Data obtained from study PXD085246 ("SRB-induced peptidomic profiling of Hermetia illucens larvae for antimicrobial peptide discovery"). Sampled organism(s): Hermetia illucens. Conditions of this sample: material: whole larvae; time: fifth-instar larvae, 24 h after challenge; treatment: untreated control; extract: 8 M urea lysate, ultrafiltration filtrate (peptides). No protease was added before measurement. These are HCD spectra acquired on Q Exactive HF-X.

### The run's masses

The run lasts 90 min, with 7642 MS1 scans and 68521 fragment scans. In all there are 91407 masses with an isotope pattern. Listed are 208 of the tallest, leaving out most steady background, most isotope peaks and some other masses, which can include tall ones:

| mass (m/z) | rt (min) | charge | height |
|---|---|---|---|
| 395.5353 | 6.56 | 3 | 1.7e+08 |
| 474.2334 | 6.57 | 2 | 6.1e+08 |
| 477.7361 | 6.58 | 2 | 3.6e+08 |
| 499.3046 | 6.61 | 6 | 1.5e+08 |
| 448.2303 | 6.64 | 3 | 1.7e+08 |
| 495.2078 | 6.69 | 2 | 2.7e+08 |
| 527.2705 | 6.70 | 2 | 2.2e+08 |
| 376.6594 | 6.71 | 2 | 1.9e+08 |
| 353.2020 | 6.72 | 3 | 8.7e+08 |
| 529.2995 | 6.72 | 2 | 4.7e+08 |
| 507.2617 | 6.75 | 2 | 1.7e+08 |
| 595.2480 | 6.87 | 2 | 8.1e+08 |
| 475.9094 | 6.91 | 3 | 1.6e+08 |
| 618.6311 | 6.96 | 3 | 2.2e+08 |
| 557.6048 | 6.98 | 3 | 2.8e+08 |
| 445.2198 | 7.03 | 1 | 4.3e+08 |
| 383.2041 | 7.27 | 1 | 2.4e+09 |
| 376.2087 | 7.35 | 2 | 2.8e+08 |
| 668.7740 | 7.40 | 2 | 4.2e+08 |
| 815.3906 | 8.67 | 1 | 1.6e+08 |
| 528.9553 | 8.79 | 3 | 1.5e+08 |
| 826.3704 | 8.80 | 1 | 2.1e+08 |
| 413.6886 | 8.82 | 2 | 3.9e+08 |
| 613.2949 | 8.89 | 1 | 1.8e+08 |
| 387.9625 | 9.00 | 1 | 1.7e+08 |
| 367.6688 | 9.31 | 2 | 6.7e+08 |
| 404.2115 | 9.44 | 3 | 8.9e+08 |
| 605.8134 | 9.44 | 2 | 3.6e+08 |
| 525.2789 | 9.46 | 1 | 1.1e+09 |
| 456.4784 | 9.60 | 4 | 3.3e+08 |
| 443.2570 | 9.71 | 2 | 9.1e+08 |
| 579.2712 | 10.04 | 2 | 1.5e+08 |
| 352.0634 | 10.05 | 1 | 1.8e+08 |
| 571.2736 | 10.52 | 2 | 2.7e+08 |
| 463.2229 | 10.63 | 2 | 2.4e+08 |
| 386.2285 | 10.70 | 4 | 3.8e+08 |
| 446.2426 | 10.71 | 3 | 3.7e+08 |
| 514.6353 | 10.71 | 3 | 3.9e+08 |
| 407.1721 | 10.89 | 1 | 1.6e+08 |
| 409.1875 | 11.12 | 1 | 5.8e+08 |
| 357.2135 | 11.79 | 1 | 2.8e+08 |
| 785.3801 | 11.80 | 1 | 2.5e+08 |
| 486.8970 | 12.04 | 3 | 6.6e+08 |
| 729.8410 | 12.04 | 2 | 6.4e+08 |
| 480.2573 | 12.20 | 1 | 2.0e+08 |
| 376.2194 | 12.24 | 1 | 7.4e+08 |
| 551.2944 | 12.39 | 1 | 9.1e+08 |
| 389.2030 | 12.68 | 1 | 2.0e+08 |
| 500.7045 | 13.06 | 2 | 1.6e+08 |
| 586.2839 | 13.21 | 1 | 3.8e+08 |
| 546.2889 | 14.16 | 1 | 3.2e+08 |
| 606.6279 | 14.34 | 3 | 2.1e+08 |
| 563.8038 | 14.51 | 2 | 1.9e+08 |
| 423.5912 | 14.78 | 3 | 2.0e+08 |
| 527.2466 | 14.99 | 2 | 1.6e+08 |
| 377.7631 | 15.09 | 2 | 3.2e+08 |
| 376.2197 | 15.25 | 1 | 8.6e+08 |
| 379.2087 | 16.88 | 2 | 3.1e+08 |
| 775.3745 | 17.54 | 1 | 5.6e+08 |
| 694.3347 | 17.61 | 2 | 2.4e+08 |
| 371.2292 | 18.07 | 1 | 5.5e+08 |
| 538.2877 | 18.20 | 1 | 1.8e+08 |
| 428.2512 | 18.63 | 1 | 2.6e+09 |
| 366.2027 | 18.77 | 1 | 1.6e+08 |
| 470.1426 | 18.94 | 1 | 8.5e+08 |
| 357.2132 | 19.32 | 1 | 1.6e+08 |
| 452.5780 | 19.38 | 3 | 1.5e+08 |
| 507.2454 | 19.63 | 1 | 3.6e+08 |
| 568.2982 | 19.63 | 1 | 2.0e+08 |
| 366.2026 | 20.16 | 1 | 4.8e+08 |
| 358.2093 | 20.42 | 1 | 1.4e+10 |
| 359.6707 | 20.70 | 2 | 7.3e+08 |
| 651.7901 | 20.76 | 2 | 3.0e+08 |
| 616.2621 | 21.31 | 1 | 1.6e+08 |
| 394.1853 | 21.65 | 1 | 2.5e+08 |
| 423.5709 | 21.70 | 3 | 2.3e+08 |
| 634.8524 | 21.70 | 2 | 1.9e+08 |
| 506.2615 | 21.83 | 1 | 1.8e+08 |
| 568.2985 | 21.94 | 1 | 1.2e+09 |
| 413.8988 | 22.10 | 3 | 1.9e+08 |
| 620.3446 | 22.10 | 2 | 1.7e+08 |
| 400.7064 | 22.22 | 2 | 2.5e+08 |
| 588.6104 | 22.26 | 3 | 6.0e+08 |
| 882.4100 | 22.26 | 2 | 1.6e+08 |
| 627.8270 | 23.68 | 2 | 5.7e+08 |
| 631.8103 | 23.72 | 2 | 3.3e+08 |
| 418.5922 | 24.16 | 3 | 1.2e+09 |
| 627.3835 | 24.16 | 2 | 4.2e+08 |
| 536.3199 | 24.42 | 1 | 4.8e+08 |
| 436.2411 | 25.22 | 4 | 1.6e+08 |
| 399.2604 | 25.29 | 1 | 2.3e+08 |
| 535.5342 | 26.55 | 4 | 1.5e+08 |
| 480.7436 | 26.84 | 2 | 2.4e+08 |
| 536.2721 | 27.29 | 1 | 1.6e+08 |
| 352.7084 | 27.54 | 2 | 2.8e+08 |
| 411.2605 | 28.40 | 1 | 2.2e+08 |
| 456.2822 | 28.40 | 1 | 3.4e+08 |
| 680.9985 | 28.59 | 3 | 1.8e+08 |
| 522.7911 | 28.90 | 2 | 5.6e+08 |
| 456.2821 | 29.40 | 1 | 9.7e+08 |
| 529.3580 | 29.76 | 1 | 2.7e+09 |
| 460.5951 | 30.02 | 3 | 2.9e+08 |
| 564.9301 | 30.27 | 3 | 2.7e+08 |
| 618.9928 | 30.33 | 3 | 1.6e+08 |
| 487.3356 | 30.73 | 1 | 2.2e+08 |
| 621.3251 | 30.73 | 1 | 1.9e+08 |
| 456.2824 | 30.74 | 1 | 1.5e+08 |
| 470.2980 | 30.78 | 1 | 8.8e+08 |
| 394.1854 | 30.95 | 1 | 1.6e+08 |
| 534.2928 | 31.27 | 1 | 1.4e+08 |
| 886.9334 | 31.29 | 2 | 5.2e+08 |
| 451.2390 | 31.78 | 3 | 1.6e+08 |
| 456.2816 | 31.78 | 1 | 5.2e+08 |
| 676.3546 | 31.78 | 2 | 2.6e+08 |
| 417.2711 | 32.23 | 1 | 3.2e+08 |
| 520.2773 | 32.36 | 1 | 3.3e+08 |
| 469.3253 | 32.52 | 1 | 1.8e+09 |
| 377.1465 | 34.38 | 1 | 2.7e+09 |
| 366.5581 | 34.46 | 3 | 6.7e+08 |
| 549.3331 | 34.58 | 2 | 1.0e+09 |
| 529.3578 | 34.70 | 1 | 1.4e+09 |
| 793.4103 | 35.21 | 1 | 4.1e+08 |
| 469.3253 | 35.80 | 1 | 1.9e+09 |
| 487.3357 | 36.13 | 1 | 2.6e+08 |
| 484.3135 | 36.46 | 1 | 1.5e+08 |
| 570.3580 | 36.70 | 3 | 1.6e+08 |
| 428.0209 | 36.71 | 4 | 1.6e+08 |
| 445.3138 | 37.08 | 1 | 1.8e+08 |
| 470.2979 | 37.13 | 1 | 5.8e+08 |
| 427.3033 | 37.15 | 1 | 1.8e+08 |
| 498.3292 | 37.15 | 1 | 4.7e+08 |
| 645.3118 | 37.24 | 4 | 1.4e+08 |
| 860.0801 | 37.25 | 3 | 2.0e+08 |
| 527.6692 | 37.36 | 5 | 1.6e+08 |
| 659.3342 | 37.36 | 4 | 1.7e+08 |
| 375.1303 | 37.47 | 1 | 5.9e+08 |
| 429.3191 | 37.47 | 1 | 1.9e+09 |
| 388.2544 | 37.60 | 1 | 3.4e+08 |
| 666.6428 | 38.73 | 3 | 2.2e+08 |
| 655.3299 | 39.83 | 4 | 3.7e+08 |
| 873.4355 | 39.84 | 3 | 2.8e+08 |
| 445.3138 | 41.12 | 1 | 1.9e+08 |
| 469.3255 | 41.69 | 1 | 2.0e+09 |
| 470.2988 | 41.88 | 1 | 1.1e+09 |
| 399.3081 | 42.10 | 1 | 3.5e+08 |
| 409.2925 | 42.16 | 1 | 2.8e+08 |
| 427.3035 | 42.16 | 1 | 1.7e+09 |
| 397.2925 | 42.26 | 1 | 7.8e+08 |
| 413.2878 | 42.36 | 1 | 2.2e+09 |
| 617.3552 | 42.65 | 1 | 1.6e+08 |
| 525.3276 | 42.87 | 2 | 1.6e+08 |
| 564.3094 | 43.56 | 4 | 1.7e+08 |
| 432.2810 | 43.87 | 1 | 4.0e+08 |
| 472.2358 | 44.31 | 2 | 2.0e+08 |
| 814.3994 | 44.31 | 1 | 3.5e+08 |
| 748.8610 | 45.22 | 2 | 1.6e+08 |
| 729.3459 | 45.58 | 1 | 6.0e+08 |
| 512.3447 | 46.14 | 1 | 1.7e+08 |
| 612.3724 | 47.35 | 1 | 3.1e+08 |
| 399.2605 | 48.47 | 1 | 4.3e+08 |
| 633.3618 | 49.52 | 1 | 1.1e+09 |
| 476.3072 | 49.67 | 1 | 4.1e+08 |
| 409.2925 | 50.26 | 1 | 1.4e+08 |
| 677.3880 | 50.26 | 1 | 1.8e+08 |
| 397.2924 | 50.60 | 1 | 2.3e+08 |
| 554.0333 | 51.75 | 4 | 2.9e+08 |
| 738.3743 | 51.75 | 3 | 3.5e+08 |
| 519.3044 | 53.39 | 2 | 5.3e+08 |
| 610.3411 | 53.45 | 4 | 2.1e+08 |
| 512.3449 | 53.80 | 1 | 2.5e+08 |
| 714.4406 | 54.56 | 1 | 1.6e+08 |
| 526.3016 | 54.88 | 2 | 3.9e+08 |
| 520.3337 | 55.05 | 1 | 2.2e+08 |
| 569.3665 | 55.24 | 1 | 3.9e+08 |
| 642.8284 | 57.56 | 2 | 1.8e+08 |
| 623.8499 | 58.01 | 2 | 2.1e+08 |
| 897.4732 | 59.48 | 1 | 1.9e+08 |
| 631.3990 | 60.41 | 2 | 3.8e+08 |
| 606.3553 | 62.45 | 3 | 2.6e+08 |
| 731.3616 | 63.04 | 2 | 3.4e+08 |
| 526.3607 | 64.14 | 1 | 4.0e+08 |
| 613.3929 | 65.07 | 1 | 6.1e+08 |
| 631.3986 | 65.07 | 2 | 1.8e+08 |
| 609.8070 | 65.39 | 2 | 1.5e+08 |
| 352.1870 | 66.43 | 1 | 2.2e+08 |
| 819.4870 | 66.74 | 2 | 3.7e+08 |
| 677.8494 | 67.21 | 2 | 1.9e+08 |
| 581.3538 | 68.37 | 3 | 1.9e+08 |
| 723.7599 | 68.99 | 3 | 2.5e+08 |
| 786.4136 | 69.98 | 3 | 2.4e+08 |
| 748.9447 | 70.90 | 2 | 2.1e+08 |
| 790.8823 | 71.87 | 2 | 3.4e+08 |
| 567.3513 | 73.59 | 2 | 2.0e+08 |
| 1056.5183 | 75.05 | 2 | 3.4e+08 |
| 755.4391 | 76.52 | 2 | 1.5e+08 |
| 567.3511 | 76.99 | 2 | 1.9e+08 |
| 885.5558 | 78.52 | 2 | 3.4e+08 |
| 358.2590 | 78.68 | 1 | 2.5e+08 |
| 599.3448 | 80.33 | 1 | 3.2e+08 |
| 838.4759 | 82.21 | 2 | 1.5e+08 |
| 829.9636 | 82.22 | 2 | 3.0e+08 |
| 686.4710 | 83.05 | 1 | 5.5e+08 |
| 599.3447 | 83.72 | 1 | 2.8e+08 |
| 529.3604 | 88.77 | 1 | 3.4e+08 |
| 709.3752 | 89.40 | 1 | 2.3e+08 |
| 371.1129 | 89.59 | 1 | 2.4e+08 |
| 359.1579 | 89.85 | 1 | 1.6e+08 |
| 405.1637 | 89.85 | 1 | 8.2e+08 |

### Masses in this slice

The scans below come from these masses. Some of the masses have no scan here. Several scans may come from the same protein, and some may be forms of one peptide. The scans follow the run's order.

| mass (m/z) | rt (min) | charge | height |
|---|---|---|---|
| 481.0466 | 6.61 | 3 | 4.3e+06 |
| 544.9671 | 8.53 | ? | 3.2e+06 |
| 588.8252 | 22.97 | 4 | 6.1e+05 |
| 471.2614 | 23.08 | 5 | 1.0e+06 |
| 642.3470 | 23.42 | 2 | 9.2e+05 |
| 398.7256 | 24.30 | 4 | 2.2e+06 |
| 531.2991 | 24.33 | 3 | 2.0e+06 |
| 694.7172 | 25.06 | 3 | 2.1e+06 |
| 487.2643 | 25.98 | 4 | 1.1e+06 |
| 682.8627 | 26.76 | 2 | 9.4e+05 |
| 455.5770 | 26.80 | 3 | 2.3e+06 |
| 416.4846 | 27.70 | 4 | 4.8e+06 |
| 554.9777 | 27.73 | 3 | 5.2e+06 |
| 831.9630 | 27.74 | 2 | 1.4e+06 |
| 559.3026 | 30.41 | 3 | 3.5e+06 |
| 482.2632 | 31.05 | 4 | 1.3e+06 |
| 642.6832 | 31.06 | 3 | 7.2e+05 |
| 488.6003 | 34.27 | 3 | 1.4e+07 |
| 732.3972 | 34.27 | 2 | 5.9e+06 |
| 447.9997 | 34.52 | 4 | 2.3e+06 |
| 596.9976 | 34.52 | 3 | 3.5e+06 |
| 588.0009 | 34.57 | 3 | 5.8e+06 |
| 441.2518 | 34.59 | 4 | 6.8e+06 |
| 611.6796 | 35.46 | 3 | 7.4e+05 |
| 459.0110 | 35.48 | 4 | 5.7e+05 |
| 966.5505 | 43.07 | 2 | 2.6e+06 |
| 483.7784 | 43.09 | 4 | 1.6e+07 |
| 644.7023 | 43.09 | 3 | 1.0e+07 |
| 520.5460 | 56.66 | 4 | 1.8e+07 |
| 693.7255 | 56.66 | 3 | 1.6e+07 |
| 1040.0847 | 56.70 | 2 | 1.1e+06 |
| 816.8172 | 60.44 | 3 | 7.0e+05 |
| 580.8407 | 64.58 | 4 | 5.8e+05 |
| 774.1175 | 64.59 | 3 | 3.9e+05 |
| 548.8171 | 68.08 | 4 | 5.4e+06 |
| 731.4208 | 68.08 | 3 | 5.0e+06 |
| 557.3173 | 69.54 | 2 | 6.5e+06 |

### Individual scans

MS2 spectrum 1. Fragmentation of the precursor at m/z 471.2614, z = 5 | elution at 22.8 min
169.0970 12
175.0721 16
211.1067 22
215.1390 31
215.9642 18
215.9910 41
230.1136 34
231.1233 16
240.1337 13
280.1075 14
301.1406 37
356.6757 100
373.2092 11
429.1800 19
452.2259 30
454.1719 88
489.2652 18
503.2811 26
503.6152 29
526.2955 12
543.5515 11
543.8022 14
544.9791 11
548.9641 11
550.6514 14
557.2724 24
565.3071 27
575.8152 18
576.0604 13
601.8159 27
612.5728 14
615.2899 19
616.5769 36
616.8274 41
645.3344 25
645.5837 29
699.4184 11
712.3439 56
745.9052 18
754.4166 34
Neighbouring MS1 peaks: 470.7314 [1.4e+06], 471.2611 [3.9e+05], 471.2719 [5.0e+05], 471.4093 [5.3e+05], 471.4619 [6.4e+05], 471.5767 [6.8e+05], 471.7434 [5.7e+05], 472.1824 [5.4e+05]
Possible sequences:
1. RHLYHRNPAGVGSITKIYGGR (confidence 90%)
Source protein: 40S ribosomal protein S19a (HERILL_LOCUS10445, A0A7R8UVJ5)
Assigned peaks:
- y4+, 452.2259
- b7++, 489.2652
- y10++, 526.2955
- y5+, 565.3071
- b10++, 601.8159

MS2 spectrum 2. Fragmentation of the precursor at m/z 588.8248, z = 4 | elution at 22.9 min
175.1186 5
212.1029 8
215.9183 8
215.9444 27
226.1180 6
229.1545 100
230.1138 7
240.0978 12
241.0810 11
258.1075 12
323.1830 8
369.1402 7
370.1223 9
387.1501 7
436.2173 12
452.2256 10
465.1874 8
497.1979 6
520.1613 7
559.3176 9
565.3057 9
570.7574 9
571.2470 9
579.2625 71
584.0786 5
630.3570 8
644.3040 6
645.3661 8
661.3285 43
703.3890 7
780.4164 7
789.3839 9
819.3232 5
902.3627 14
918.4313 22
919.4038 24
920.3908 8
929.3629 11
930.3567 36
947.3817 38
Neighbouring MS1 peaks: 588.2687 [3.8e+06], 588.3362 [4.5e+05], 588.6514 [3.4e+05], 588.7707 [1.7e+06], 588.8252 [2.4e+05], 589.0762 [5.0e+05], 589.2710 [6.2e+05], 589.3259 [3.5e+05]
Possible sequences:
1. RHLYHRNPAGVGSITKIYGGR (confidence 60%)
2. none of these (confidence 40%)
Source protein: 40S ribosomal protein S19a (HERILL_LOCUS10445, A0A7R8UVJ5), if the peptide is right
Assigned peaks:
- y1+, 175.1186
- y4+, 452.2256
- y5+, 565.3057

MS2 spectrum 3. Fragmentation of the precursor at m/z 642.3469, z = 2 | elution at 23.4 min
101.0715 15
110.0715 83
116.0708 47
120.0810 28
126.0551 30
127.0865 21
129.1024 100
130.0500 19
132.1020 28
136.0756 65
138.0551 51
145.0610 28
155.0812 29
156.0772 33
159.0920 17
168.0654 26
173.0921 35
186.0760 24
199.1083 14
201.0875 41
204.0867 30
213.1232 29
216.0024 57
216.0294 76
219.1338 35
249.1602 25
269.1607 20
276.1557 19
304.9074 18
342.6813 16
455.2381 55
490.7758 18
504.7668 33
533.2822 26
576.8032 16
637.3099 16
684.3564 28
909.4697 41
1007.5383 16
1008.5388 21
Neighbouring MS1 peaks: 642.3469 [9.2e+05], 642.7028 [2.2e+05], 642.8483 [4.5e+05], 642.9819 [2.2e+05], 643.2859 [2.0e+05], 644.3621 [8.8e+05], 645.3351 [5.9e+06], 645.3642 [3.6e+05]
Possible sequences:
1. LYHRNPAGVGSI (confidence 98%)
Source protein: 40S ribosomal protein S19a (HERILL_LOCUS10445, A0A7R8UVJ5)
Assigned peaks:
- imm H, 110.0715
- y1+, 132.1020
- imm Y, 136.0756
- y2+, 219.1338
- a2+, 249.1602
- y3+, 276.1557
- b8++, 455.2381
- b10++, 533.2822
- b11++, 576.8032
- b5+, 684.3564
- b8+, 909.4697
- y10+, 1007.5383
- b9+, 1008.5388

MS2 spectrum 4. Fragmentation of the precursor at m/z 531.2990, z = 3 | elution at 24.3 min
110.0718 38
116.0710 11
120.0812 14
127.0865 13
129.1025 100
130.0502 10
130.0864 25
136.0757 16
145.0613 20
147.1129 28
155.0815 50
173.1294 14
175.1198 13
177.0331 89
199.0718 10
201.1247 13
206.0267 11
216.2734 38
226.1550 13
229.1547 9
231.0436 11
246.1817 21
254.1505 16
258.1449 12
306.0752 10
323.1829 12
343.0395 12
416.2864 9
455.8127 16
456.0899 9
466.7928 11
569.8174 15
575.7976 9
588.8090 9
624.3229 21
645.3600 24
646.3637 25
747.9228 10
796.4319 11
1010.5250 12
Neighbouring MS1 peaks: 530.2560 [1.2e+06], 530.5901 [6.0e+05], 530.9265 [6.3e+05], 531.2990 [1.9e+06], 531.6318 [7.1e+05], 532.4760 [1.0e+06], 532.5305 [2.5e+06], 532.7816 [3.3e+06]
Possible sequences:
1. PGVTVKDVDQHAVVK (confidence 99%)
Source protein: 40S ribosomal protein S19a (HERILL_LOCUS10445, A0A7R8UVJ5)
Assigned peaks:
- imm H, 110.0718
- a2+, 127.0865
- y1-H2O+, 129.1025
- y1-NH3+, 130.0864
- y1+, 147.1129
- b2+, 155.0815
- y3++, 173.1294
- a3+, 226.1550
- y2-NH3+, 229.1547
- y2+, 246.1817
- b3+, 254.1505
- internal GVT, 258.1449
- y4+, 416.2864
- y10++, 569.8174
- b11++, 588.8090
- b12++, 624.3229
- y14++, 747.9228
- y7+, 796.4319
- y9+, 1010.5250

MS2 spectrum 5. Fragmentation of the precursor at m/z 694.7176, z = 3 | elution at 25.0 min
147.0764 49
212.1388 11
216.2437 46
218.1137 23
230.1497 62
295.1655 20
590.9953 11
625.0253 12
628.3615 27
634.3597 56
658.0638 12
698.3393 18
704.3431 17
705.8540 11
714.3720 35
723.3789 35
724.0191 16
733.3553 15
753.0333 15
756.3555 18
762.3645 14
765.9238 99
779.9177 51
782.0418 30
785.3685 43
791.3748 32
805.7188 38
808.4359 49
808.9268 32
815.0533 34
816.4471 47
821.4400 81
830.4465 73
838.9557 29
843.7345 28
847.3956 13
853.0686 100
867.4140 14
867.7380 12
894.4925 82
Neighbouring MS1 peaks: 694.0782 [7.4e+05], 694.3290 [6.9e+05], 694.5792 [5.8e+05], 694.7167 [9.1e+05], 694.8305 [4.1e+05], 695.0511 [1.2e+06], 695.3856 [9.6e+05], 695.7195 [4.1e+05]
Possible sequences:
1. RHLYHRNPAGVGSITKIY (confidence 60%)
2. none of these (confidence 40%)
Source protein: 40S ribosomal protein S19a (HERILL_LOCUS10445, A0A7R8UVJ5), if the peptide is right
Assigned peaks:
- y2+, 295.1655
- b13-H2O++, 714.3720
- b13++, 723.3789
- b14++, 779.9177
- b15-H2O++, 821.4400
- b15++, 830.4465
- b16++, 894.4925

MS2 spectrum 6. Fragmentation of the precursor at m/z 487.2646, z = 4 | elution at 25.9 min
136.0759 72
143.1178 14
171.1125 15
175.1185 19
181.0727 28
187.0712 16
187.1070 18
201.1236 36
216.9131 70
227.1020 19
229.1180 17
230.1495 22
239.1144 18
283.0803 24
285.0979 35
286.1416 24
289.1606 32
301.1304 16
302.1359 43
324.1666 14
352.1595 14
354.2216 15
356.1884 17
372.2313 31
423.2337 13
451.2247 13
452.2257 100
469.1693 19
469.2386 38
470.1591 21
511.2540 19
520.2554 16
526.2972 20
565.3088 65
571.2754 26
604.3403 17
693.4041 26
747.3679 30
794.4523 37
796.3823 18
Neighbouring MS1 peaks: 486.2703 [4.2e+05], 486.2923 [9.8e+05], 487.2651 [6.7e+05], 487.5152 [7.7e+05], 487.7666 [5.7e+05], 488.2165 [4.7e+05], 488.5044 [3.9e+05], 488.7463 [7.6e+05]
Compared with scan 1, the neutral mass is about 406.24 Da lighter. Recurring here: that scan's y4+, y5+ and y10++. Moved by the same mass, divided by the ion's charge: scan 1's b7++ to 286.1416 (b4++ here).
Possible sequences:
1. YHRNPAGVGSITKIYGGR (confidence 99%)
Source protein: 40S ribosomal protein S19a (HERILL_LOCUS10445, A0A7R8UVJ5)
Assigned peaks:
- imm Y, 136.0759
- y1+, 175.1185
- internal SI, 201.1236
- b3++, 229.1180
- internal TK, 230.1495
- b4++, 286.1416
- y3+, 289.1606
- b2+, 301.1304
- y4+, 452.2257
- internal PAGVGS, 469.2386
- b10-H2O++, 511.2540
- b10++, 520.2554
- y10++, 526.2972
- y5+, 565.3088
- b4+, 571.2754
- y12++, 604.3403
- y6+, 693.4041
- y7+, 794.4523
- b7+, 796.3823

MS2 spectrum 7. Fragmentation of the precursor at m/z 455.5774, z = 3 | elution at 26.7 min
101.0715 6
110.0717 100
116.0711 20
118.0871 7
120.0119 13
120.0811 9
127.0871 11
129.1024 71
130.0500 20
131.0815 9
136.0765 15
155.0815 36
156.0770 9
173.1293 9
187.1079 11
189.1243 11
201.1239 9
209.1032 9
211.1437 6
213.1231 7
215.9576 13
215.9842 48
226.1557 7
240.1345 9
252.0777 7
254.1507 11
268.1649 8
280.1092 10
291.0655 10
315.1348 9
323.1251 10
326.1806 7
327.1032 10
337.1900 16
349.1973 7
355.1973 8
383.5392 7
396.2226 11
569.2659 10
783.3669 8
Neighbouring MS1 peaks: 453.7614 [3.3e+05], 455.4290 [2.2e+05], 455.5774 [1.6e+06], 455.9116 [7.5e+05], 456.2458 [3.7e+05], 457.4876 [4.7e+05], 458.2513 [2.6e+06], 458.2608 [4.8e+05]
Against scan 4, this peptide measures about 227.16 Da lighter. The peaks in common include scan 4's b2+ and b3+. Moved by the same mass: scan 4's y4+ to 189.1243 (y2+ here), y7+ to 569.2659 (y5+ here), y9+ to 783.3669 (y7+ here).
Possible sequences:
1. PGVTVKDVDQHAV (confidence 99%)
Source protein: 40S ribosomal protein S19a (HERILL_LOCUS10445, A0A7R8UVJ5)
Assigned peaks:
- imm Q, 101.0715
- imm H, 110.0717
- y1+, 118.0871
- a2+, 127.0871
- b2+, 155.0815
- y2+, 189.1243
- a3+, 226.1557
- b3+, 254.1507
- y3+, 326.1806
- b4-H2O+, 337.1900
- b7++, 349.1973
- b4+, 355.1973
- y5+, 569.2659
- y7+, 783.3669

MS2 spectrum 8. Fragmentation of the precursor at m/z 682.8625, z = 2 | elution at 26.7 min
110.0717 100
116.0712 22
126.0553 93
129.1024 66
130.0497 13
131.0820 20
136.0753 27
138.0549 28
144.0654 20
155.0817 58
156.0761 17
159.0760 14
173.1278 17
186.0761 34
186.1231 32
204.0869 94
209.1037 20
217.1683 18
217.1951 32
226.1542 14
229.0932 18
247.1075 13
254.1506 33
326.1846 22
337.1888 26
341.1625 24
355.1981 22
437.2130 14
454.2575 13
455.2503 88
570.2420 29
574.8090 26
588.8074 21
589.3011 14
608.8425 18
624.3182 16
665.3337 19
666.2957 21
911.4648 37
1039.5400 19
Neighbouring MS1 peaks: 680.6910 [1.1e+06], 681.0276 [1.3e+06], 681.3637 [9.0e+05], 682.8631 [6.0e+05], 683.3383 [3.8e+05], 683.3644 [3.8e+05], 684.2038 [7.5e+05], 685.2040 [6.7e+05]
The same neutral mass as scan 7, in a different charge state and at about the same time. Recurring here: that scan's b2+, b3+, b4+ and y3+.
Possible sequences:
1. PGVTVKDVDQHAV (confidence 99%)
Source protein: 40S ribosomal protein S19a (HERILL_LOCUS10445, A0A7R8UVJ5)
Assigned peaks:
- imm H, 110.0717
- b2+, 155.0817
- a3+, 226.1542
- b3+, 254.1506
- y3+, 326.1846
- b4-H2O+, 337.1888
- b4+, 355.1981
- y4-NH3+, 437.2130
- b5+, 454.2575
- b11++, 588.8074
- b12++, 624.3182
- y8+, 911.4648
- b10+, 1039.5400

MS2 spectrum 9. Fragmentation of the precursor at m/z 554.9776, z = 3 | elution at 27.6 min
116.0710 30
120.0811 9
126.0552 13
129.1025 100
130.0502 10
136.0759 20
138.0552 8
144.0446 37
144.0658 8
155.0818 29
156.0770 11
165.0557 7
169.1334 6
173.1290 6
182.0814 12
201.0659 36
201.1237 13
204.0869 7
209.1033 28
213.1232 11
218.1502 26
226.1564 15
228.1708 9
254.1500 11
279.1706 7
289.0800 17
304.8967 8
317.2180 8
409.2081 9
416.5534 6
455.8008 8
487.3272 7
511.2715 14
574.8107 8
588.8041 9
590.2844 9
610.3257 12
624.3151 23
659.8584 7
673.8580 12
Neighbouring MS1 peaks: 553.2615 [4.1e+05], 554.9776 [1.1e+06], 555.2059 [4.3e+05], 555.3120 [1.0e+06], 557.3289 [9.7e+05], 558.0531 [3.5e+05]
Compared with scan 4, the neutral mass is about 71.04 Da heavier. Shared peaks include that scan's b2+, b3+ and b11++. Moved by the same mass: scan 4's y1+ to 218.1502 (y2+ here), y2+ to 317.2180 (y3+ here), y4+ to 487.3272 (y5+ here).
Possible sequences:
1. PGVTVKDVDQHAVVKA (confidence 90%)
Source protein: 40S ribosomal protein S19a (HERILL_LOCUS10445, A0A7R8UVJ5)
Assigned peaks:
- b2+, 155.0818
- y2-NH3+, 201.1237
- y2+, 218.1502
- a3+, 226.1564
- b3+, 254.1500
- y3+, 317.2180
- y5+, 487.3272
- b10-H2O++, 511.2715
- b11++, 588.8041
- b13++, 673.8580

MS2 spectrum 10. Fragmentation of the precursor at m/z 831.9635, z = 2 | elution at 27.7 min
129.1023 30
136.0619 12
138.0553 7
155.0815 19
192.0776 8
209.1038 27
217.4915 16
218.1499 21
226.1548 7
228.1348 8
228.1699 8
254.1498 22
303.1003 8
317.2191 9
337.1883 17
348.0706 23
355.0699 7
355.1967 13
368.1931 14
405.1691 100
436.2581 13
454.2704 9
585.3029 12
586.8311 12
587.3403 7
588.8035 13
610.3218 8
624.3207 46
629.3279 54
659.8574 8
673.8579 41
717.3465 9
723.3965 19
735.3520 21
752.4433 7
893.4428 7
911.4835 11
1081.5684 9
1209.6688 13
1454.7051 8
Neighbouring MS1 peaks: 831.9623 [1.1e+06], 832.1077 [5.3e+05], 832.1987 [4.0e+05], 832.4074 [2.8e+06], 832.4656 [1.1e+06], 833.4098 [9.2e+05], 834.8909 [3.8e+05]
Same neutral mass as scan 9, at another charge and at about the same time. The peaks in common include that scan's b2+, b3+, b11++, b13++, y2+ and y3+.
Possible sequences:
1. PGVTVKDVDQHAVVKA (confidence 99%)
Source protein: 40S ribosomal protein S19a (HERILL_LOCUS10445, A0A7R8UVJ5)
Assigned peaks:
- b2+, 155.0815
- internal HA, 209.1038
- y2+, 218.1499
- a3+, 226.1548
- internal VK, 228.1699
- b3+, 254.1498
- y3+, 317.2191
- b4-H2O+, 337.1883
- b4+, 355.1967
- b5-H2O+, 436.2581
- b5+, 454.2704
- b11++, 588.8035
- b12++, 624.3207
- b13++, 673.8579
- b14++, 723.3965
- y7+, 752.4433
- b9+, 911.4835
- y10+, 1081.5684
- y11+, 1209.6688

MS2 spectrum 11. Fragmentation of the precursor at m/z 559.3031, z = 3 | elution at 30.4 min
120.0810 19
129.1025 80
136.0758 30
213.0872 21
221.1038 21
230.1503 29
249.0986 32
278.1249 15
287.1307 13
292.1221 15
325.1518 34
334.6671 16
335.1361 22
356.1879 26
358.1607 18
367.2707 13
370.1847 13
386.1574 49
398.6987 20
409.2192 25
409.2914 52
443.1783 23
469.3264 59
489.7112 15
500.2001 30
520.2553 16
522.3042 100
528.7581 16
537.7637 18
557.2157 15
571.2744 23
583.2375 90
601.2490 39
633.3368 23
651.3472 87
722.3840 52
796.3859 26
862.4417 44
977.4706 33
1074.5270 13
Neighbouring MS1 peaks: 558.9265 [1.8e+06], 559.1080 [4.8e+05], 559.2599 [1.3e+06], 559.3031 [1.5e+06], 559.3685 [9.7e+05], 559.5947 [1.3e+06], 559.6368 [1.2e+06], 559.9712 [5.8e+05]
Relative to scan 6, this peptide measures about 270.14 Da lighter. Recurring here: that scan's b4+, b7+ and b10++.
Possible sequences:
1. YHRNPAGVGSITKIY (confidence 90%)
Source protein: 40S ribosomal protein S19a (HERILL_LOCUS10445, A0A7R8UVJ5)
Assigned peaks:
- imm Y, 136.0758
- b5++, 334.6671
- b6++, 370.1847
- b7++, 398.6987
- b10++, 520.2553
- b4+, 571.2744
- b7+, 796.3859

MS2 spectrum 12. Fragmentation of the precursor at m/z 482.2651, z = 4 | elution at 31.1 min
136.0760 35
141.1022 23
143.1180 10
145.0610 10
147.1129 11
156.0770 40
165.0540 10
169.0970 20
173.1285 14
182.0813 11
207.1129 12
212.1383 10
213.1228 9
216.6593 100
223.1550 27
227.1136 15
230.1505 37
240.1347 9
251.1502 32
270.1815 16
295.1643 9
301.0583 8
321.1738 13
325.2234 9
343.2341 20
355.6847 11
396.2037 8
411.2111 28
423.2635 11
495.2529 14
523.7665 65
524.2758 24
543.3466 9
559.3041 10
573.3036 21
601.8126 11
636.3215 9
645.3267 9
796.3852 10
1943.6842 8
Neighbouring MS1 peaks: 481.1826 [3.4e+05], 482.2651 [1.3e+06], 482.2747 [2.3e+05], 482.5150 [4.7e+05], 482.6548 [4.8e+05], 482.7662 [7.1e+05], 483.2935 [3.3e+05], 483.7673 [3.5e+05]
Against scan 11, this peptide measures about 250.14 Da heavier. Moved by the same mass, divided by the ion's charge: that scan's b6++ to 495.2529 (b8++ here), b7++ to 523.7665 (b9++ here), b10++ to 645.3267 (b12++ here).
Possible sequences:
1. HLYHRNPAGVGSITKIY (confidence 99%)
Source protein: 40S ribosomal protein S19a (HERILL_LOCUS10445, A0A7R8UVJ5)
Assigned peaks:
- imm Y, 136.0760
- y1+, 182.0813
- a2+, 223.1550
- b2+, 251.1502
- y2+, 295.1643
- internal ITK-H2O, 325.2234
- internal ITK, 343.2341
- b3-H2O+, 396.2037
- b6++, 411.2111
- y3+, 423.2635
- b8++, 495.2529
- b9++, 523.7665
- y15+++, 559.3041
- b10++, 573.3036
- b11++, 601.8126
- b12-H2O++, 636.3215
- b12++, 645.3267

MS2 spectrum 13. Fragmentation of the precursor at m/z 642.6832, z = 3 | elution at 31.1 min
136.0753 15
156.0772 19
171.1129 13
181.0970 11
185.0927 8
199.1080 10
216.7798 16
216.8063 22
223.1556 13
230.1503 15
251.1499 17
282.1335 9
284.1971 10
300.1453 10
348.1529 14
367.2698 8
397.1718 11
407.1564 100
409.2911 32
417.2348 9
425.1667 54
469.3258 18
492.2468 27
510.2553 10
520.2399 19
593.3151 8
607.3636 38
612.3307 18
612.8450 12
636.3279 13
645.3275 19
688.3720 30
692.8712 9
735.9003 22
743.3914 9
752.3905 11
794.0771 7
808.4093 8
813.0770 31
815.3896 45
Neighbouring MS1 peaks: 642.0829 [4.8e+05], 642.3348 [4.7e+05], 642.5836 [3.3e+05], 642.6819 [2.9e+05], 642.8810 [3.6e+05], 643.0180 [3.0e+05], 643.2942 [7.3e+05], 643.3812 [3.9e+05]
Possible sequences:
1. HLYHRNPAGVGSITKIY (confidence 60%)
2. none of these (confidence 40%)
Source protein: 40S ribosomal protein S19a (HERILL_LOCUS10445, A0A7R8UVJ5), if the peptide is right
Assigned peaks:
- imm Y, 136.0753
- a2+, 223.1556
- b2+, 251.1499
- b12-H2O++, 636.3279
- b12++, 645.3275
- b13-H2O++, 692.8712
- b14-H2O++, 743.3914
- b14++, 752.3905

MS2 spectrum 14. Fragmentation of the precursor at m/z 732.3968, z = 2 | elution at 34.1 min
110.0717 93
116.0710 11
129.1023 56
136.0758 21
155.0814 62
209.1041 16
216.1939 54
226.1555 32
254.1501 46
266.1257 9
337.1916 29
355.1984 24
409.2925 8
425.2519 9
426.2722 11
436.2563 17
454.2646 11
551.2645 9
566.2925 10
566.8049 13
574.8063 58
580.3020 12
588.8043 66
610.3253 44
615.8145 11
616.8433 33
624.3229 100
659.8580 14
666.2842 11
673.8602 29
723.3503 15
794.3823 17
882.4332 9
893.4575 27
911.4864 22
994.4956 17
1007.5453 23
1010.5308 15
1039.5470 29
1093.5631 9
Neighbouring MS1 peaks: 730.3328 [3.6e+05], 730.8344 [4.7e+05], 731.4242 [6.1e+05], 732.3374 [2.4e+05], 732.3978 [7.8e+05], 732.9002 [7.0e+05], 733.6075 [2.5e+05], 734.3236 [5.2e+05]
Relative to scan 8, this peptide measures about 99.07 Da heavier. Shared peaks include scan 8's b2+, b3+, b4+, b5+, b10+, b11++ and b12++. Moved by the same mass: that scan's y3+ to 425.2519 (y4+ here), y8+ to 1010.5308 (y9+ here).
Possible sequences:
1. PGVTVKDVDQHAVV (confidence 99%)
Source protein: 40S ribosomal protein S19a (HERILL_LOCUS10445, A0A7R8UVJ5)
Assigned peaks:
- imm H, 110.0717
- b2+, 155.0814
- internal HA, 209.1041
- a3+, 226.1555
- b3+, 254.1501
- internal QH, 266.1257
- b4-H2O+, 337.1916
- b4+, 355.1984
- y4+, 425.2519
- a5+, 426.2722
- b5-H2O+, 436.2563
- b5+, 454.2646
- b11++, 588.8043
- b12-NH3++, 615.8145
- b12++, 624.3229
- b13++, 673.8602
- y8+, 882.4332
- b9+, 911.4864
- y9+, 1010.5308
- b10+, 1039.5470

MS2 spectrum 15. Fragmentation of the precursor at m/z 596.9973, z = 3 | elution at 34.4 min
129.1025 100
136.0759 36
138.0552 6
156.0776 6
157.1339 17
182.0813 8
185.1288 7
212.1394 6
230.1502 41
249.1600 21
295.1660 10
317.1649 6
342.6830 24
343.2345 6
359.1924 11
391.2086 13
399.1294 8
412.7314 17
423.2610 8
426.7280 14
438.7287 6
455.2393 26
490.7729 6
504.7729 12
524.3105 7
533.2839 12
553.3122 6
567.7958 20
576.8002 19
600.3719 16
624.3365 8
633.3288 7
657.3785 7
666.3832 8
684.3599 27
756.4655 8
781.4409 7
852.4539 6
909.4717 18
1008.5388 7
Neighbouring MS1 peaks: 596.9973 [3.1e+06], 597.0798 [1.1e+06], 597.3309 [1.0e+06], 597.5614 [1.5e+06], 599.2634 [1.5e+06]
Relative to scan 11, this peptide measures about 113.08 Da heavier. Moved by the same mass, divided by the ion's charge: scan 11's b4+ to 684.3599 (b5+ here), b5++ to 391.2086 (b6++ here), b6++ to 426.7280 (b7++ here), b7+ to 909.4717 (b8+ here), b7++ to 455.2393 (b8++ here).
Possible sequences:
1. LYHRNPAGVGSITKIY (confidence 99%)
Source protein: 40S ribosomal protein S19a (HERILL_LOCUS10445, A0A7R8UVJ5)
Assigned peaks:
- imm Y, 136.0759
- y1+, 182.0813
- internal TK-H2O, 212.1394
- internal TK, 230.1502
- a2+, 249.1600
- y2+, 295.1660
- b5++, 342.6830
- internal ITK, 343.2345
- internal GSIT, 359.1924
- b6++, 391.2086
- y3+, 423.2610
- b7++, 426.7280
- b8++, 455.2393
- b9++, 504.7729
- y4+, 524.3105
- b10++, 533.2839
- y11++, 553.3122
- b11-H2O++, 567.7958
- b11++, 576.8002
- b12-H2O++, 624.3365
- b5+, 684.3599
- y7+, 781.4409
- b7+, 852.4539
- b8+, 909.4717
- b9+, 1008.5388

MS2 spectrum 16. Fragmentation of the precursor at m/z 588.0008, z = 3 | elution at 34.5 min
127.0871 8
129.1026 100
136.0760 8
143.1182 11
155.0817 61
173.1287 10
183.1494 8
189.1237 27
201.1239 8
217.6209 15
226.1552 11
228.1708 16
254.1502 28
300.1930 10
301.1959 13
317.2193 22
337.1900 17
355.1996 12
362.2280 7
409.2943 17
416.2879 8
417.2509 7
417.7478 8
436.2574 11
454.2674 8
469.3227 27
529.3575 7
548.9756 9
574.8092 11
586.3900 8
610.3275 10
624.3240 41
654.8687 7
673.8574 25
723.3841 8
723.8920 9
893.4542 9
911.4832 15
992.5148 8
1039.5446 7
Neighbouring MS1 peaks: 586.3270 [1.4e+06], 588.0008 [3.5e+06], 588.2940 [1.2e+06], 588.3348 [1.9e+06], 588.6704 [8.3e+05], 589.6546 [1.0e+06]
Relative to scan 10, the neutral mass is about 99.07 Da heavier. Recurring here: that scan's b2+, b3+, b4+, b5+, b9+, b12++ and b13++. Shifted by that mass: that scan's y2+ to 317.2193 (y3+ here), y3+ to 416.2879 (y4+ here).
Possible sequences:
1. PGVTVKDVDQHAVVKAV (confidence 99%)
Source protein: 40S ribosomal protein S19a (HERILL_LOCUS10445, A0A7R8UVJ5)
Assigned peaks:
- a2+, 127.0871
- b2+, 155.0817
- internal VT-CO, 173.1287
- y2+, 189.1237
- internal VT, 201.1239
- a3+, 226.1552
- internal VK, 228.1708
- b3+, 254.1502
- y3-NH3+, 300.1930
- y3+, 317.2193
- b4-H2O+, 337.1900
- b4+, 355.1996
- y7++, 362.2280
- y4+, 416.2879
- y8-NH3++, 417.7478
- b5-H2O+, 436.2574
- b5+, 454.2674
- y6+, 586.3900
- b12++, 624.3240
- y12++, 654.8687
- b13++, 673.8574
- b9+, 911.4832
- b10+, 1039.5446

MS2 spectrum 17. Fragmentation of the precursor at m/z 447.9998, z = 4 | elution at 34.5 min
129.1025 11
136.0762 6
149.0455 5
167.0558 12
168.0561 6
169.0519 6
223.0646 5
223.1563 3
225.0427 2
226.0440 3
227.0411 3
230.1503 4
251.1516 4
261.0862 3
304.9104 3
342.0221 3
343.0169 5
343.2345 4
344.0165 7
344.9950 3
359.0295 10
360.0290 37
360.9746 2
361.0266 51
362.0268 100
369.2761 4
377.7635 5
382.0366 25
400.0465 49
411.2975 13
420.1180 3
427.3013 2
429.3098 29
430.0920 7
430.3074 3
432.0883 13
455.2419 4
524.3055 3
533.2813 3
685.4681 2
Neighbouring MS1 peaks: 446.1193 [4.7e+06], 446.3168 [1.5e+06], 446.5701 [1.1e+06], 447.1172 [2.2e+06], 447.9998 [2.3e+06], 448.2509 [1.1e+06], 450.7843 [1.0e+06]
The same neutral mass as scan 15, in a different charge state and at about the same time. Recurring here: scan 15's b8++, b10++ and y4+.
Possible sequences:
1. LYHRNPAGVGSITKIY (confidence 60%)
2. none of these (confidence 40%)
Source protein: 40S ribosomal protein S19a (HERILL_LOCUS10445, A0A7R8UVJ5), if the peptide is right
Assigned peaks:
- imm Y, 136.0762
- b8++, 455.2419
- y4+, 524.3055
- b10++, 533.2813

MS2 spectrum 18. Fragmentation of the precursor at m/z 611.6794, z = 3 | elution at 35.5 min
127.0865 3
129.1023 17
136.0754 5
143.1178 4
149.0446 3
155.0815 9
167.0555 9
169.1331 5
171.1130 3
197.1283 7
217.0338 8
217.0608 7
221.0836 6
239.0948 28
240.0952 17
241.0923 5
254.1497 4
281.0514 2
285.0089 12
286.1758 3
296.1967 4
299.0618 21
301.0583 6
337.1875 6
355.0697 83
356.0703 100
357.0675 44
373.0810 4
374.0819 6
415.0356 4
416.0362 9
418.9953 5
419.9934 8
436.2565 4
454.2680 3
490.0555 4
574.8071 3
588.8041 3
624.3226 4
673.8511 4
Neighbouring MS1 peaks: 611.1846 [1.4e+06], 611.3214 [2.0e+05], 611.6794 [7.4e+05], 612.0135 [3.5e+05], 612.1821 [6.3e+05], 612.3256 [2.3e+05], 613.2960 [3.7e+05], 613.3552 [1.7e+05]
Against scan 16, the neutral mass is about 71.04 Da heavier. Recurring here: scan 16's b2+, b3+, b5+, b12++ and b13++.
Possible sequences:
1. PGVTVKDVDQHAVVKAVA (confidence 90%)
Source protein: 40S ribosomal protein S19a (HERILL_LOCUS10445, A0A7R8UVJ5)
Assigned peaks:
- a2+, 127.0865
- b2+, 155.0815
- y2-H2O+, 171.1130
- b3+, 254.1497
- b4-H2O+, 337.1875
- b5-H2O+, 436.2565
- b5+, 454.2680
- b11++, 588.8041
- b12++, 624.3226
- b13++, 673.8511

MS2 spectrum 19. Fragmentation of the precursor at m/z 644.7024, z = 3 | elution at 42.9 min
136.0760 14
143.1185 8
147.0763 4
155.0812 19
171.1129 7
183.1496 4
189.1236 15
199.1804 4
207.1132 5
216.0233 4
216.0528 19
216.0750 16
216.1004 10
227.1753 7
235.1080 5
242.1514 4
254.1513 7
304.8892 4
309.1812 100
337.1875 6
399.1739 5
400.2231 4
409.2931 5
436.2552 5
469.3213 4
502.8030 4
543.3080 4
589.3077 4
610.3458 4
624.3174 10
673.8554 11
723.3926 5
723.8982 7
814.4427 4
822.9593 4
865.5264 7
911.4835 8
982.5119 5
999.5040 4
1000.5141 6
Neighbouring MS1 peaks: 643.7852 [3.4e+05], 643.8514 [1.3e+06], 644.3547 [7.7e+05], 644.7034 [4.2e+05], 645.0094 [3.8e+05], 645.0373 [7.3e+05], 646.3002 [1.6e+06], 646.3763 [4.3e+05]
Relative to scan 18, the neutral mass is about 99.07 Da heavier. Recurring here: that scan's b2+, b3+, b12++ and b13++.
Possible sequences:
1. PGVTVKDVDQHAVVKAVAV (confidence 90%)
Source protein: 40S ribosomal protein S19a (HERILL_LOCUS10445, A0A7R8UVJ5)
Assigned peaks:
- b2+, 155.0812
- y2-H2O+, 171.1129
- y2+, 189.1236
- internal AVA, 242.1514
- b3+, 254.1513
- b4-H2O+, 337.1875
- b5-H2O+, 436.2552
- y10-NH3++, 502.8030
- b12++, 624.3174
- b13++, 673.8554
- b14++, 723.3926
- b14++ iso1, 723.8982
- b16-NH3++, 814.4427
- b16++, 822.9593
- b9+, 911.4835

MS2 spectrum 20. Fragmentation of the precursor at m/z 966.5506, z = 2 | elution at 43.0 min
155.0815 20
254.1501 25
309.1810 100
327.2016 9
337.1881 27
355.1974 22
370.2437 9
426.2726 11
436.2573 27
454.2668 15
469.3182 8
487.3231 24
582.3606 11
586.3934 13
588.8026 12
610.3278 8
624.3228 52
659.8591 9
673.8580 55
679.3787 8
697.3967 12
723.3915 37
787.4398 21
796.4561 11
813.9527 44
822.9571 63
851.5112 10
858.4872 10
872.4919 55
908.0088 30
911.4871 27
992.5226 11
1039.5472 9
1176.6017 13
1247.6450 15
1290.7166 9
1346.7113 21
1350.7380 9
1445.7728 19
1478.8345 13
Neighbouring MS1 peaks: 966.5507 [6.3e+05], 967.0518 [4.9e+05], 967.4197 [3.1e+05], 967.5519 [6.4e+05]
Same neutral mass as scan 19, at another charge and at about the same time. The peaks in common include that scan's b2+, b3+, b9+, b12++, b13++, b14++ and b16++.
Possible sequences:
1. PGVTVKDVDQHAVVKAVAV (confidence 99%)
Source protein: 40S ribosomal protein S19a (HERILL_LOCUS10445, A0A7R8UVJ5)
Assigned peaks:
- b2+, 155.0815
- b3+, 254.1501
- a4+, 327.2016
- b4-H2O+, 337.1881
- b4+, 355.1974
- internal KAVA, 370.2437
- a5+, 426.2726
- b5-H2O+, 436.2573
- b5+, 454.2668
- y5+, 487.3231
- b6+, 582.3606
- y6+, 586.3934
- b11++, 588.8026
- b12++, 624.3228
- b13++, 673.8580
- b7-H2O+, 679.3787
- b14++, 723.3915
- b15++, 787.4398
- b8+, 796.4561
- b16-H2O++, 813.9527
- b16++, 822.9571
- b17++, 872.4919
- b18++, 908.0088
- b9+, 911.4871
- b10+, 1039.5472
- b11+, 1176.6017
- b12+, 1247.6450
- b13+, 1346.7113
- y13+, 1350.7380
- b14+, 1445.7728
- y14+, 1478.8345

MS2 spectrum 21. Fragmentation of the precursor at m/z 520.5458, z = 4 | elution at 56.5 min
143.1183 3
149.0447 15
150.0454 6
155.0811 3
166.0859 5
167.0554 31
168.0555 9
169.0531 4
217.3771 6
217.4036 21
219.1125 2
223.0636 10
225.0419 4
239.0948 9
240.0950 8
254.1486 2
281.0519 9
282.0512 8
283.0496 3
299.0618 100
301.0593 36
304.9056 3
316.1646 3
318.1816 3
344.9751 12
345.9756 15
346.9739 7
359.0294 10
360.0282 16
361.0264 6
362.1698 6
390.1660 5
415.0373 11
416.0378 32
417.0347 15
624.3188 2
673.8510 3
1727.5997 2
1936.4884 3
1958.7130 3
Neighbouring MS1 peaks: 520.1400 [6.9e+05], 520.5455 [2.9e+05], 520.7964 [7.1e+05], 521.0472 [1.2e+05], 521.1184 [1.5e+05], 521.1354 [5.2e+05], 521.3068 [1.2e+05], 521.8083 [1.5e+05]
Against scan 20, this peptide measures about 147.07 Da heavier. The peaks in common include scan 20's b2+, b3+, b12++ and b13++.
Possible sequences:
1. PGVTVKDVDQHAVVKAVAVF (confidence 90%)
Source protein: 40S ribosomal protein S19a (HERILL_LOCUS10445, A0A7R8UVJ5)
Assigned peaks:
- b2+, 155.0811
- y1+, 166.0859
- b3+, 254.1486
- y3-H2O+, 318.1816
- b12++, 624.3188
- b13++, 673.8510

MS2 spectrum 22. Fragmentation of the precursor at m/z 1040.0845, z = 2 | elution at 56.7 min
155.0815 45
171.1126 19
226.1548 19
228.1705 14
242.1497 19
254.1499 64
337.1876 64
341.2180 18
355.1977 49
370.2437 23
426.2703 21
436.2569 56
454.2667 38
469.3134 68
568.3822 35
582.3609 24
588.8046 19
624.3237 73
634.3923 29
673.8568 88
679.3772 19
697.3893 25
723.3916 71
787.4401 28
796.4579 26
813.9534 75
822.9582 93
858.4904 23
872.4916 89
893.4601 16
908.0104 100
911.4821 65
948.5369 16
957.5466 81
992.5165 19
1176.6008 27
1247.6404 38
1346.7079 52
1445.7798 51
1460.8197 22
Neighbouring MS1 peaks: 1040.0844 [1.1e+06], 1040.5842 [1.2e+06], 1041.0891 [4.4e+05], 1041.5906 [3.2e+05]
Same neutral mass as scan 21, in a different charge state and at about the same time. Shared peaks include scan 21's b2+, b3+, b12++ and b13++.
Possible sequences:
1. PGVTVKDVDQHAVVKAVAVF (confidence 99%)
Source protein: 40S ribosomal protein S19a (HERILL_LOCUS10445, A0A7R8UVJ5)
Assigned peaks:
- b2+, 155.0815
- internal AV, 171.1126
- a3+, 226.1548
- internal VK, 228.1705
- internal AVA, 242.1497
- b3+, 254.1499
- b4-H2O+, 337.1876
- internal AVAV, 341.2180
- b4+, 355.1977
- internal KAVA, 370.2437
- a5+, 426.2703
- b5-H2O+, 436.2569
- b5+, 454.2667
- b6+, 582.3609
- b11++, 588.8046
- b12++, 624.3237
- y6+, 634.3923
- b13++, 673.8568
- b7-H2O+, 679.3772
- b7+, 697.3893
- b14++, 723.3916
- b15++, 787.4401
- b8+, 796.4579
- b16-H2O++, 813.9534
- b16++, 822.9582
- b17++, 872.4916
- b18++, 908.0104
- b9+, 911.4821
- b19-H2O++, 948.5369
- b19++, 957.5466
- b11+, 1176.6008
- b12+, 1247.6404
- b13+, 1346.7079
- b14+, 1445.7798

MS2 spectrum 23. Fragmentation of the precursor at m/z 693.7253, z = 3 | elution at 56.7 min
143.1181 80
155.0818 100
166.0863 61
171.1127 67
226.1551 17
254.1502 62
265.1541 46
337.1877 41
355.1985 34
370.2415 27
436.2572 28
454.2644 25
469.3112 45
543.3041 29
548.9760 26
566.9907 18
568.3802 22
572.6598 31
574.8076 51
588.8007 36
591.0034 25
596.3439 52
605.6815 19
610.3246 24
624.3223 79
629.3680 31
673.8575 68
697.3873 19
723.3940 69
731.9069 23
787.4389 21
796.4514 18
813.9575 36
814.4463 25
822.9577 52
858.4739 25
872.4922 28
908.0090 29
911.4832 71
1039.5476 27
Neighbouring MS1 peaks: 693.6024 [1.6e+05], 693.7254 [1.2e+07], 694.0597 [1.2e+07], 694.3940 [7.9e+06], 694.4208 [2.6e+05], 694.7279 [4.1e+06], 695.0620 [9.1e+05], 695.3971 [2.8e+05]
The same neutral mass as scan 21, at another charge and at about the same time. Recurring here: scan 21's b2+, b3+, b12++, b13++ and y1+.
Possible sequences:
1. PGVTVKDVDQHAVVKAVAVF (confidence 99%)
Source protein: 40S ribosomal protein S19a (HERILL_LOCUS10445, A0A7R8UVJ5)
Assigned peaks:
- internal AV-CO, 143.1181
- b2+, 155.0818
- y1+, 166.0863
- internal AV, 171.1127
- a3+, 226.1551
- b3+, 254.1502
- y2+, 265.1541
- b4-H2O+, 337.1877
- b4+, 355.1985
- b5-H2O+, 436.2572
- b5+, 454.2644
- b11++, 588.8007
- b12++, 624.3223
- b13++, 673.8575
- b7+, 697.3873
- b14++, 723.3940
- b15++, 787.4389
- b8+, 796.4514
- b16-H2O++, 813.9575
- b16-NH3++, 814.4463
- b16++, 822.9577
- b17++, 872.4922
- b18++, 908.0090
- b9+, 911.4832
- b10+, 1039.5476

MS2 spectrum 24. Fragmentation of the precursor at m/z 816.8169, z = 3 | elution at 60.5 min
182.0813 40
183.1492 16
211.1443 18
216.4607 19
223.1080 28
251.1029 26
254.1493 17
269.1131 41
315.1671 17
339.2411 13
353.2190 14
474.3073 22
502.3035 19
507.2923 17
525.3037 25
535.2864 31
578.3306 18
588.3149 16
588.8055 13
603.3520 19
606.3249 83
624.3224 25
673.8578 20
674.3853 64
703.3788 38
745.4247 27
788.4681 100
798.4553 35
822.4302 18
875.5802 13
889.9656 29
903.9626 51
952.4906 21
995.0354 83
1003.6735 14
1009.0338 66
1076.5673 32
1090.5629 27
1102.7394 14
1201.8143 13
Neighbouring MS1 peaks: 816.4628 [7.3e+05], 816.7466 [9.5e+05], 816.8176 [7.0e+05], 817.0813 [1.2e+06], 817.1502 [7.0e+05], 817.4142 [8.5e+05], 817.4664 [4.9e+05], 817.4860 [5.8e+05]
Relative to scan 22, the neutral mass is about 369.27 Da heavier. The peaks in common include scan 22's b3+, b11++, b12++ and b13++. Moved by the same mass: that scan's y6+ to 1003.6735 (y9+ here).
Possible sequences:
1. PGVTVKDVDQHAVVKAVAVFLKK (confidence 90%)
Source protein: 40S ribosomal protein S19a (HERILL_LOCUS10445, A0A7R8UVJ5)
Assigned peaks:
- b3+, 254.1493
- b11++, 588.8055
- b12++, 624.3224
- b13++, 673.8578
- y8+, 875.5802
- y9+, 1003.6735
- y10+, 1102.7394
- y11+, 1201.8143

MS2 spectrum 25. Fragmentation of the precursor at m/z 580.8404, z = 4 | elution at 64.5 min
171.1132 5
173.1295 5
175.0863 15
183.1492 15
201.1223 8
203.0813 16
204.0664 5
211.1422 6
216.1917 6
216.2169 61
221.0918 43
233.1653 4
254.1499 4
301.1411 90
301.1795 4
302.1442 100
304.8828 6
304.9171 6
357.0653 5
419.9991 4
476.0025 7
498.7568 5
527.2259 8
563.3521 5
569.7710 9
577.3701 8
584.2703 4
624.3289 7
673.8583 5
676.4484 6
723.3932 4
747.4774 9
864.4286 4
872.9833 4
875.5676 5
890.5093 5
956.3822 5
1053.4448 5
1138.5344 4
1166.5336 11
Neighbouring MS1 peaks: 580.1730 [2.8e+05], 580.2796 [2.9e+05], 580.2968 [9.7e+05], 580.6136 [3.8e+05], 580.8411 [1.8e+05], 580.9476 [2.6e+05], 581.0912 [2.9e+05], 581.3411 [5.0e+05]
Compared with scan 24, the neutral mass is about 128.10 Da lighter. The peaks in common include that scan's b3+, b12++ and b13++. Moved by the same mass: that scan's y8+ to 747.4774 (y7+ here), y9+ to 875.5676 (y8+ here).
Possible sequences:
1. PGVTVKDVDQHAVVKAVAVFLK (confidence 90%)
Source protein: 40S ribosomal protein S19a (HERILL_LOCUS10445, A0A7R8UVJ5)
Assigned peaks:
- b3+, 254.1499
- y5+, 577.3701
- b12++, 624.3289
- b13++, 673.8583
- y6+, 676.4484
- b14++, 723.3932
- y7+, 747.4774
- y8+, 875.5676

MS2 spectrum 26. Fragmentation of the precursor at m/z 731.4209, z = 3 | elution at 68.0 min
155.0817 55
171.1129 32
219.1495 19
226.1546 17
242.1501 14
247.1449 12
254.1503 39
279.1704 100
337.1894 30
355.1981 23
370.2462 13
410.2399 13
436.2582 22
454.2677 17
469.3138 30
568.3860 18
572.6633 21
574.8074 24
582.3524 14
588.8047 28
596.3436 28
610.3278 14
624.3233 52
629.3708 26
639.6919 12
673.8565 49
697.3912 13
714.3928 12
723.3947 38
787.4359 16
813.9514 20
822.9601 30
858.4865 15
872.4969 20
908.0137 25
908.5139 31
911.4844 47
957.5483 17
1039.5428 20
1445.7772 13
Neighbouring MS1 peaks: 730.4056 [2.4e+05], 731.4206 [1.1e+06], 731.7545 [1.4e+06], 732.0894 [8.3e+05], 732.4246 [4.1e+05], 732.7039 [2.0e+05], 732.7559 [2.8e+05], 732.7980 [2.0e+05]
Against scan 22, this peptide measures about 113.09 Da heavier. The peaks in common include that scan's b13++, b14+, b14++, b15++, b16++, b17++, b18++ and b19++.
Possible sequences:
1. PGVTVKDVDQHAVVKAVAVFL (confidence 99%)
Source protein: 40S ribosomal protein S19a (HERILL_LOCUS10445, A0A7R8UVJ5)
Assigned peaks:
- b2+, 155.0817
- internal AV, 171.1129
- internal VF-CO, 219.1495
- a3+, 226.1546
- internal AVA, 242.1501
- internal VF, 247.1449
- b3+, 254.1503
- y2+, 279.1704
- b4-H2O+, 337.1894
- b4+, 355.1981
- internal KAVA, 370.2462
- b5-H2O+, 436.2582
- b5+, 454.2677
- b11++, 588.8047
- b12++, 624.3233
- b13++, 673.8565
- b7+, 697.3912
- b14-H2O++, 714.3928
- b14++, 723.3947
- b15++, 787.4359
- b16-H2O++, 813.9514
- b16++, 822.9601
- b17++, 872.4969
- b18++, 908.0137
- b18++ iso1, 908.5139
- b9+, 911.4844
- b19++, 957.5483
- b10+, 1039.5428
- b14+, 1445.7772

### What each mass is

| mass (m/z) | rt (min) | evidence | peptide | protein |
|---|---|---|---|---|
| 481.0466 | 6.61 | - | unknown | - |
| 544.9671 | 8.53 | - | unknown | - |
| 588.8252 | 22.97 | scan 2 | RHLYHRNPAGVGSITKIYGGR (uncertain) | 40S ribosomal protein S19a (A0A7R8UVJ5), if the peptide is right |
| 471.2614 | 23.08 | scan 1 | RHLYHRNPAGVGSITKIYGGR | 40S ribosomal protein S19a (A0A7R8UVJ5) |
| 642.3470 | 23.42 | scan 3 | LYHRNPAGVGSI | 40S ribosomal protein S19a (A0A7R8UVJ5) |
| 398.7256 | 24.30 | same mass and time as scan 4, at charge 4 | PGVTVKDVDQHAVVK | 40S ribosomal protein S19a (A0A7R8UVJ5) |
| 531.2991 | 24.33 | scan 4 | PGVTVKDVDQHAVVK | 40S ribosomal protein S19a (A0A7R8UVJ5) |
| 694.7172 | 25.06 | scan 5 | RHLYHRNPAGVGSITKIY (uncertain) | 40S ribosomal protein S19a (A0A7R8UVJ5), if the peptide is right |
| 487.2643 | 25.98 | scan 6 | YHRNPAGVGSITKIYGGR | 40S ribosomal protein S19a (A0A7R8UVJ5) |
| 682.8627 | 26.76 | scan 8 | PGVTVKDVDQHAV | 40S ribosomal protein S19a (A0A7R8UVJ5) |
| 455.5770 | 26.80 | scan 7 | PGVTVKDVDQHAV | 40S ribosomal protein S19a (A0A7R8UVJ5) |
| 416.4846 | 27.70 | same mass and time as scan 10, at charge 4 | PGVTVKDVDQHAVVKA | 40S ribosomal protein S19a (A0A7R8UVJ5) |
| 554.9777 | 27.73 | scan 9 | PGVTVKDVDQHAVVKA | 40S ribosomal protein S19a (A0A7R8UVJ5) |
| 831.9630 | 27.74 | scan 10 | PGVTVKDVDQHAVVKA | 40S ribosomal protein S19a (A0A7R8UVJ5) |
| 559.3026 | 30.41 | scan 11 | YHRNPAGVGSITKIY | 40S ribosomal protein S19a (A0A7R8UVJ5) |
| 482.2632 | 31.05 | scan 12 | HLYHRNPAGVGSITKIY | 40S ribosomal protein S19a (A0A7R8UVJ5) |
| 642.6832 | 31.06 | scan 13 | HLYHRNPAGVGSITKIY (uncertain) | 40S ribosomal protein S19a (A0A7R8UVJ5), if the peptide is right |
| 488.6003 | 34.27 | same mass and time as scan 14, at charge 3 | PGVTVKDVDQHAVV | 40S ribosomal protein S19a (A0A7R8UVJ5) |
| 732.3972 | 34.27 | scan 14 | PGVTVKDVDQHAVV | 40S ribosomal protein S19a (A0A7R8UVJ5) |
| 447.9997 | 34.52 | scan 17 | LYHRNPAGVGSITKIY (uncertain) | 40S ribosomal protein S19a (A0A7R8UVJ5), if the peptide is right |
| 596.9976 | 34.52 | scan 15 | LYHRNPAGVGSITKIY | 40S ribosomal protein S19a (A0A7R8UVJ5) |
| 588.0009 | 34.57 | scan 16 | PGVTVKDVDQHAVVKAV | 40S ribosomal protein S19a (A0A7R8UVJ5) |
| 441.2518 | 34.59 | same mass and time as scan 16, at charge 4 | PGVTVKDVDQHAVVKAV | 40S ribosomal protein S19a (A0A7R8UVJ5) |
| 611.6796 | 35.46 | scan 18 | PGVTVKDVDQHAVVKAVA | 40S ribosomal protein S19a (A0A7R8UVJ5) |
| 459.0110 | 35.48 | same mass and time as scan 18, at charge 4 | PGVTVKDVDQHAVVKAVA | 40S ribosomal protein S19a (A0A7R8UVJ5) |
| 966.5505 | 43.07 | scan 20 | PGVTVKDVDQHAVVKAVAV | 40S ribosomal protein S19a (A0A7R8UVJ5) |
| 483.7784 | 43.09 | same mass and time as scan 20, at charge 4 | PGVTVKDVDQHAVVKAVAV | 40S ribosomal protein S19a (A0A7R8UVJ5) |
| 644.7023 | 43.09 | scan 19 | PGVTVKDVDQHAVVKAVAV | 40S ribosomal protein S19a (A0A7R8UVJ5) |
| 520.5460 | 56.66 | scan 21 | PGVTVKDVDQHAVVKAVAVF | 40S ribosomal protein S19a (A0A7R8UVJ5) |
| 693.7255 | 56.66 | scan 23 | PGVTVKDVDQHAVVKAVAVF | 40S ribosomal protein S19a (A0A7R8UVJ5) |
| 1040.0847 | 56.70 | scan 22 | PGVTVKDVDQHAVVKAVAVF | 40S ribosomal protein S19a (A0A7R8UVJ5) |
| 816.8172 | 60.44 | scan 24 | PGVTVKDVDQHAVVKAVAVFLKK | 40S ribosomal protein S19a (A0A7R8UVJ5) |
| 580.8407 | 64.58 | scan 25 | PGVTVKDVDQHAVVKAVAVFLK | 40S ribosomal protein S19a (A0A7R8UVJ5) |
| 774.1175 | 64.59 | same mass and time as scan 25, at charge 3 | PGVTVKDVDQHAVVKAVAVFLK | 40S ribosomal protein S19a (A0A7R8UVJ5) |
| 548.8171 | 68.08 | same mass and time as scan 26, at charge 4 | PGVTVKDVDQHAVVKAVAVFL | 40S ribosomal protein S19a (A0A7R8UVJ5) |
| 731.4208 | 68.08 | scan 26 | PGVTVKDVDQHAVVKAVAVFL | 40S ribosomal protein S19a (A0A7R8UVJ5) |
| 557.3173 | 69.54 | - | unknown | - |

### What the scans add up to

- Scans 1, 3, 4, 6, 7, 8, 9, 10, 11, 12, 14, 15, 16, 18, 19, 20, 21, 22, 23, 24, 25 and 26: 17 peptides of 40S ribosomal protein S19a (HERILL_LOCUS10445, A0A7R8UVJ5). These scans cover residues 2-24 and 62-82 of its 155 residues. Scans 2, 5, 13 and 17 may belong here too.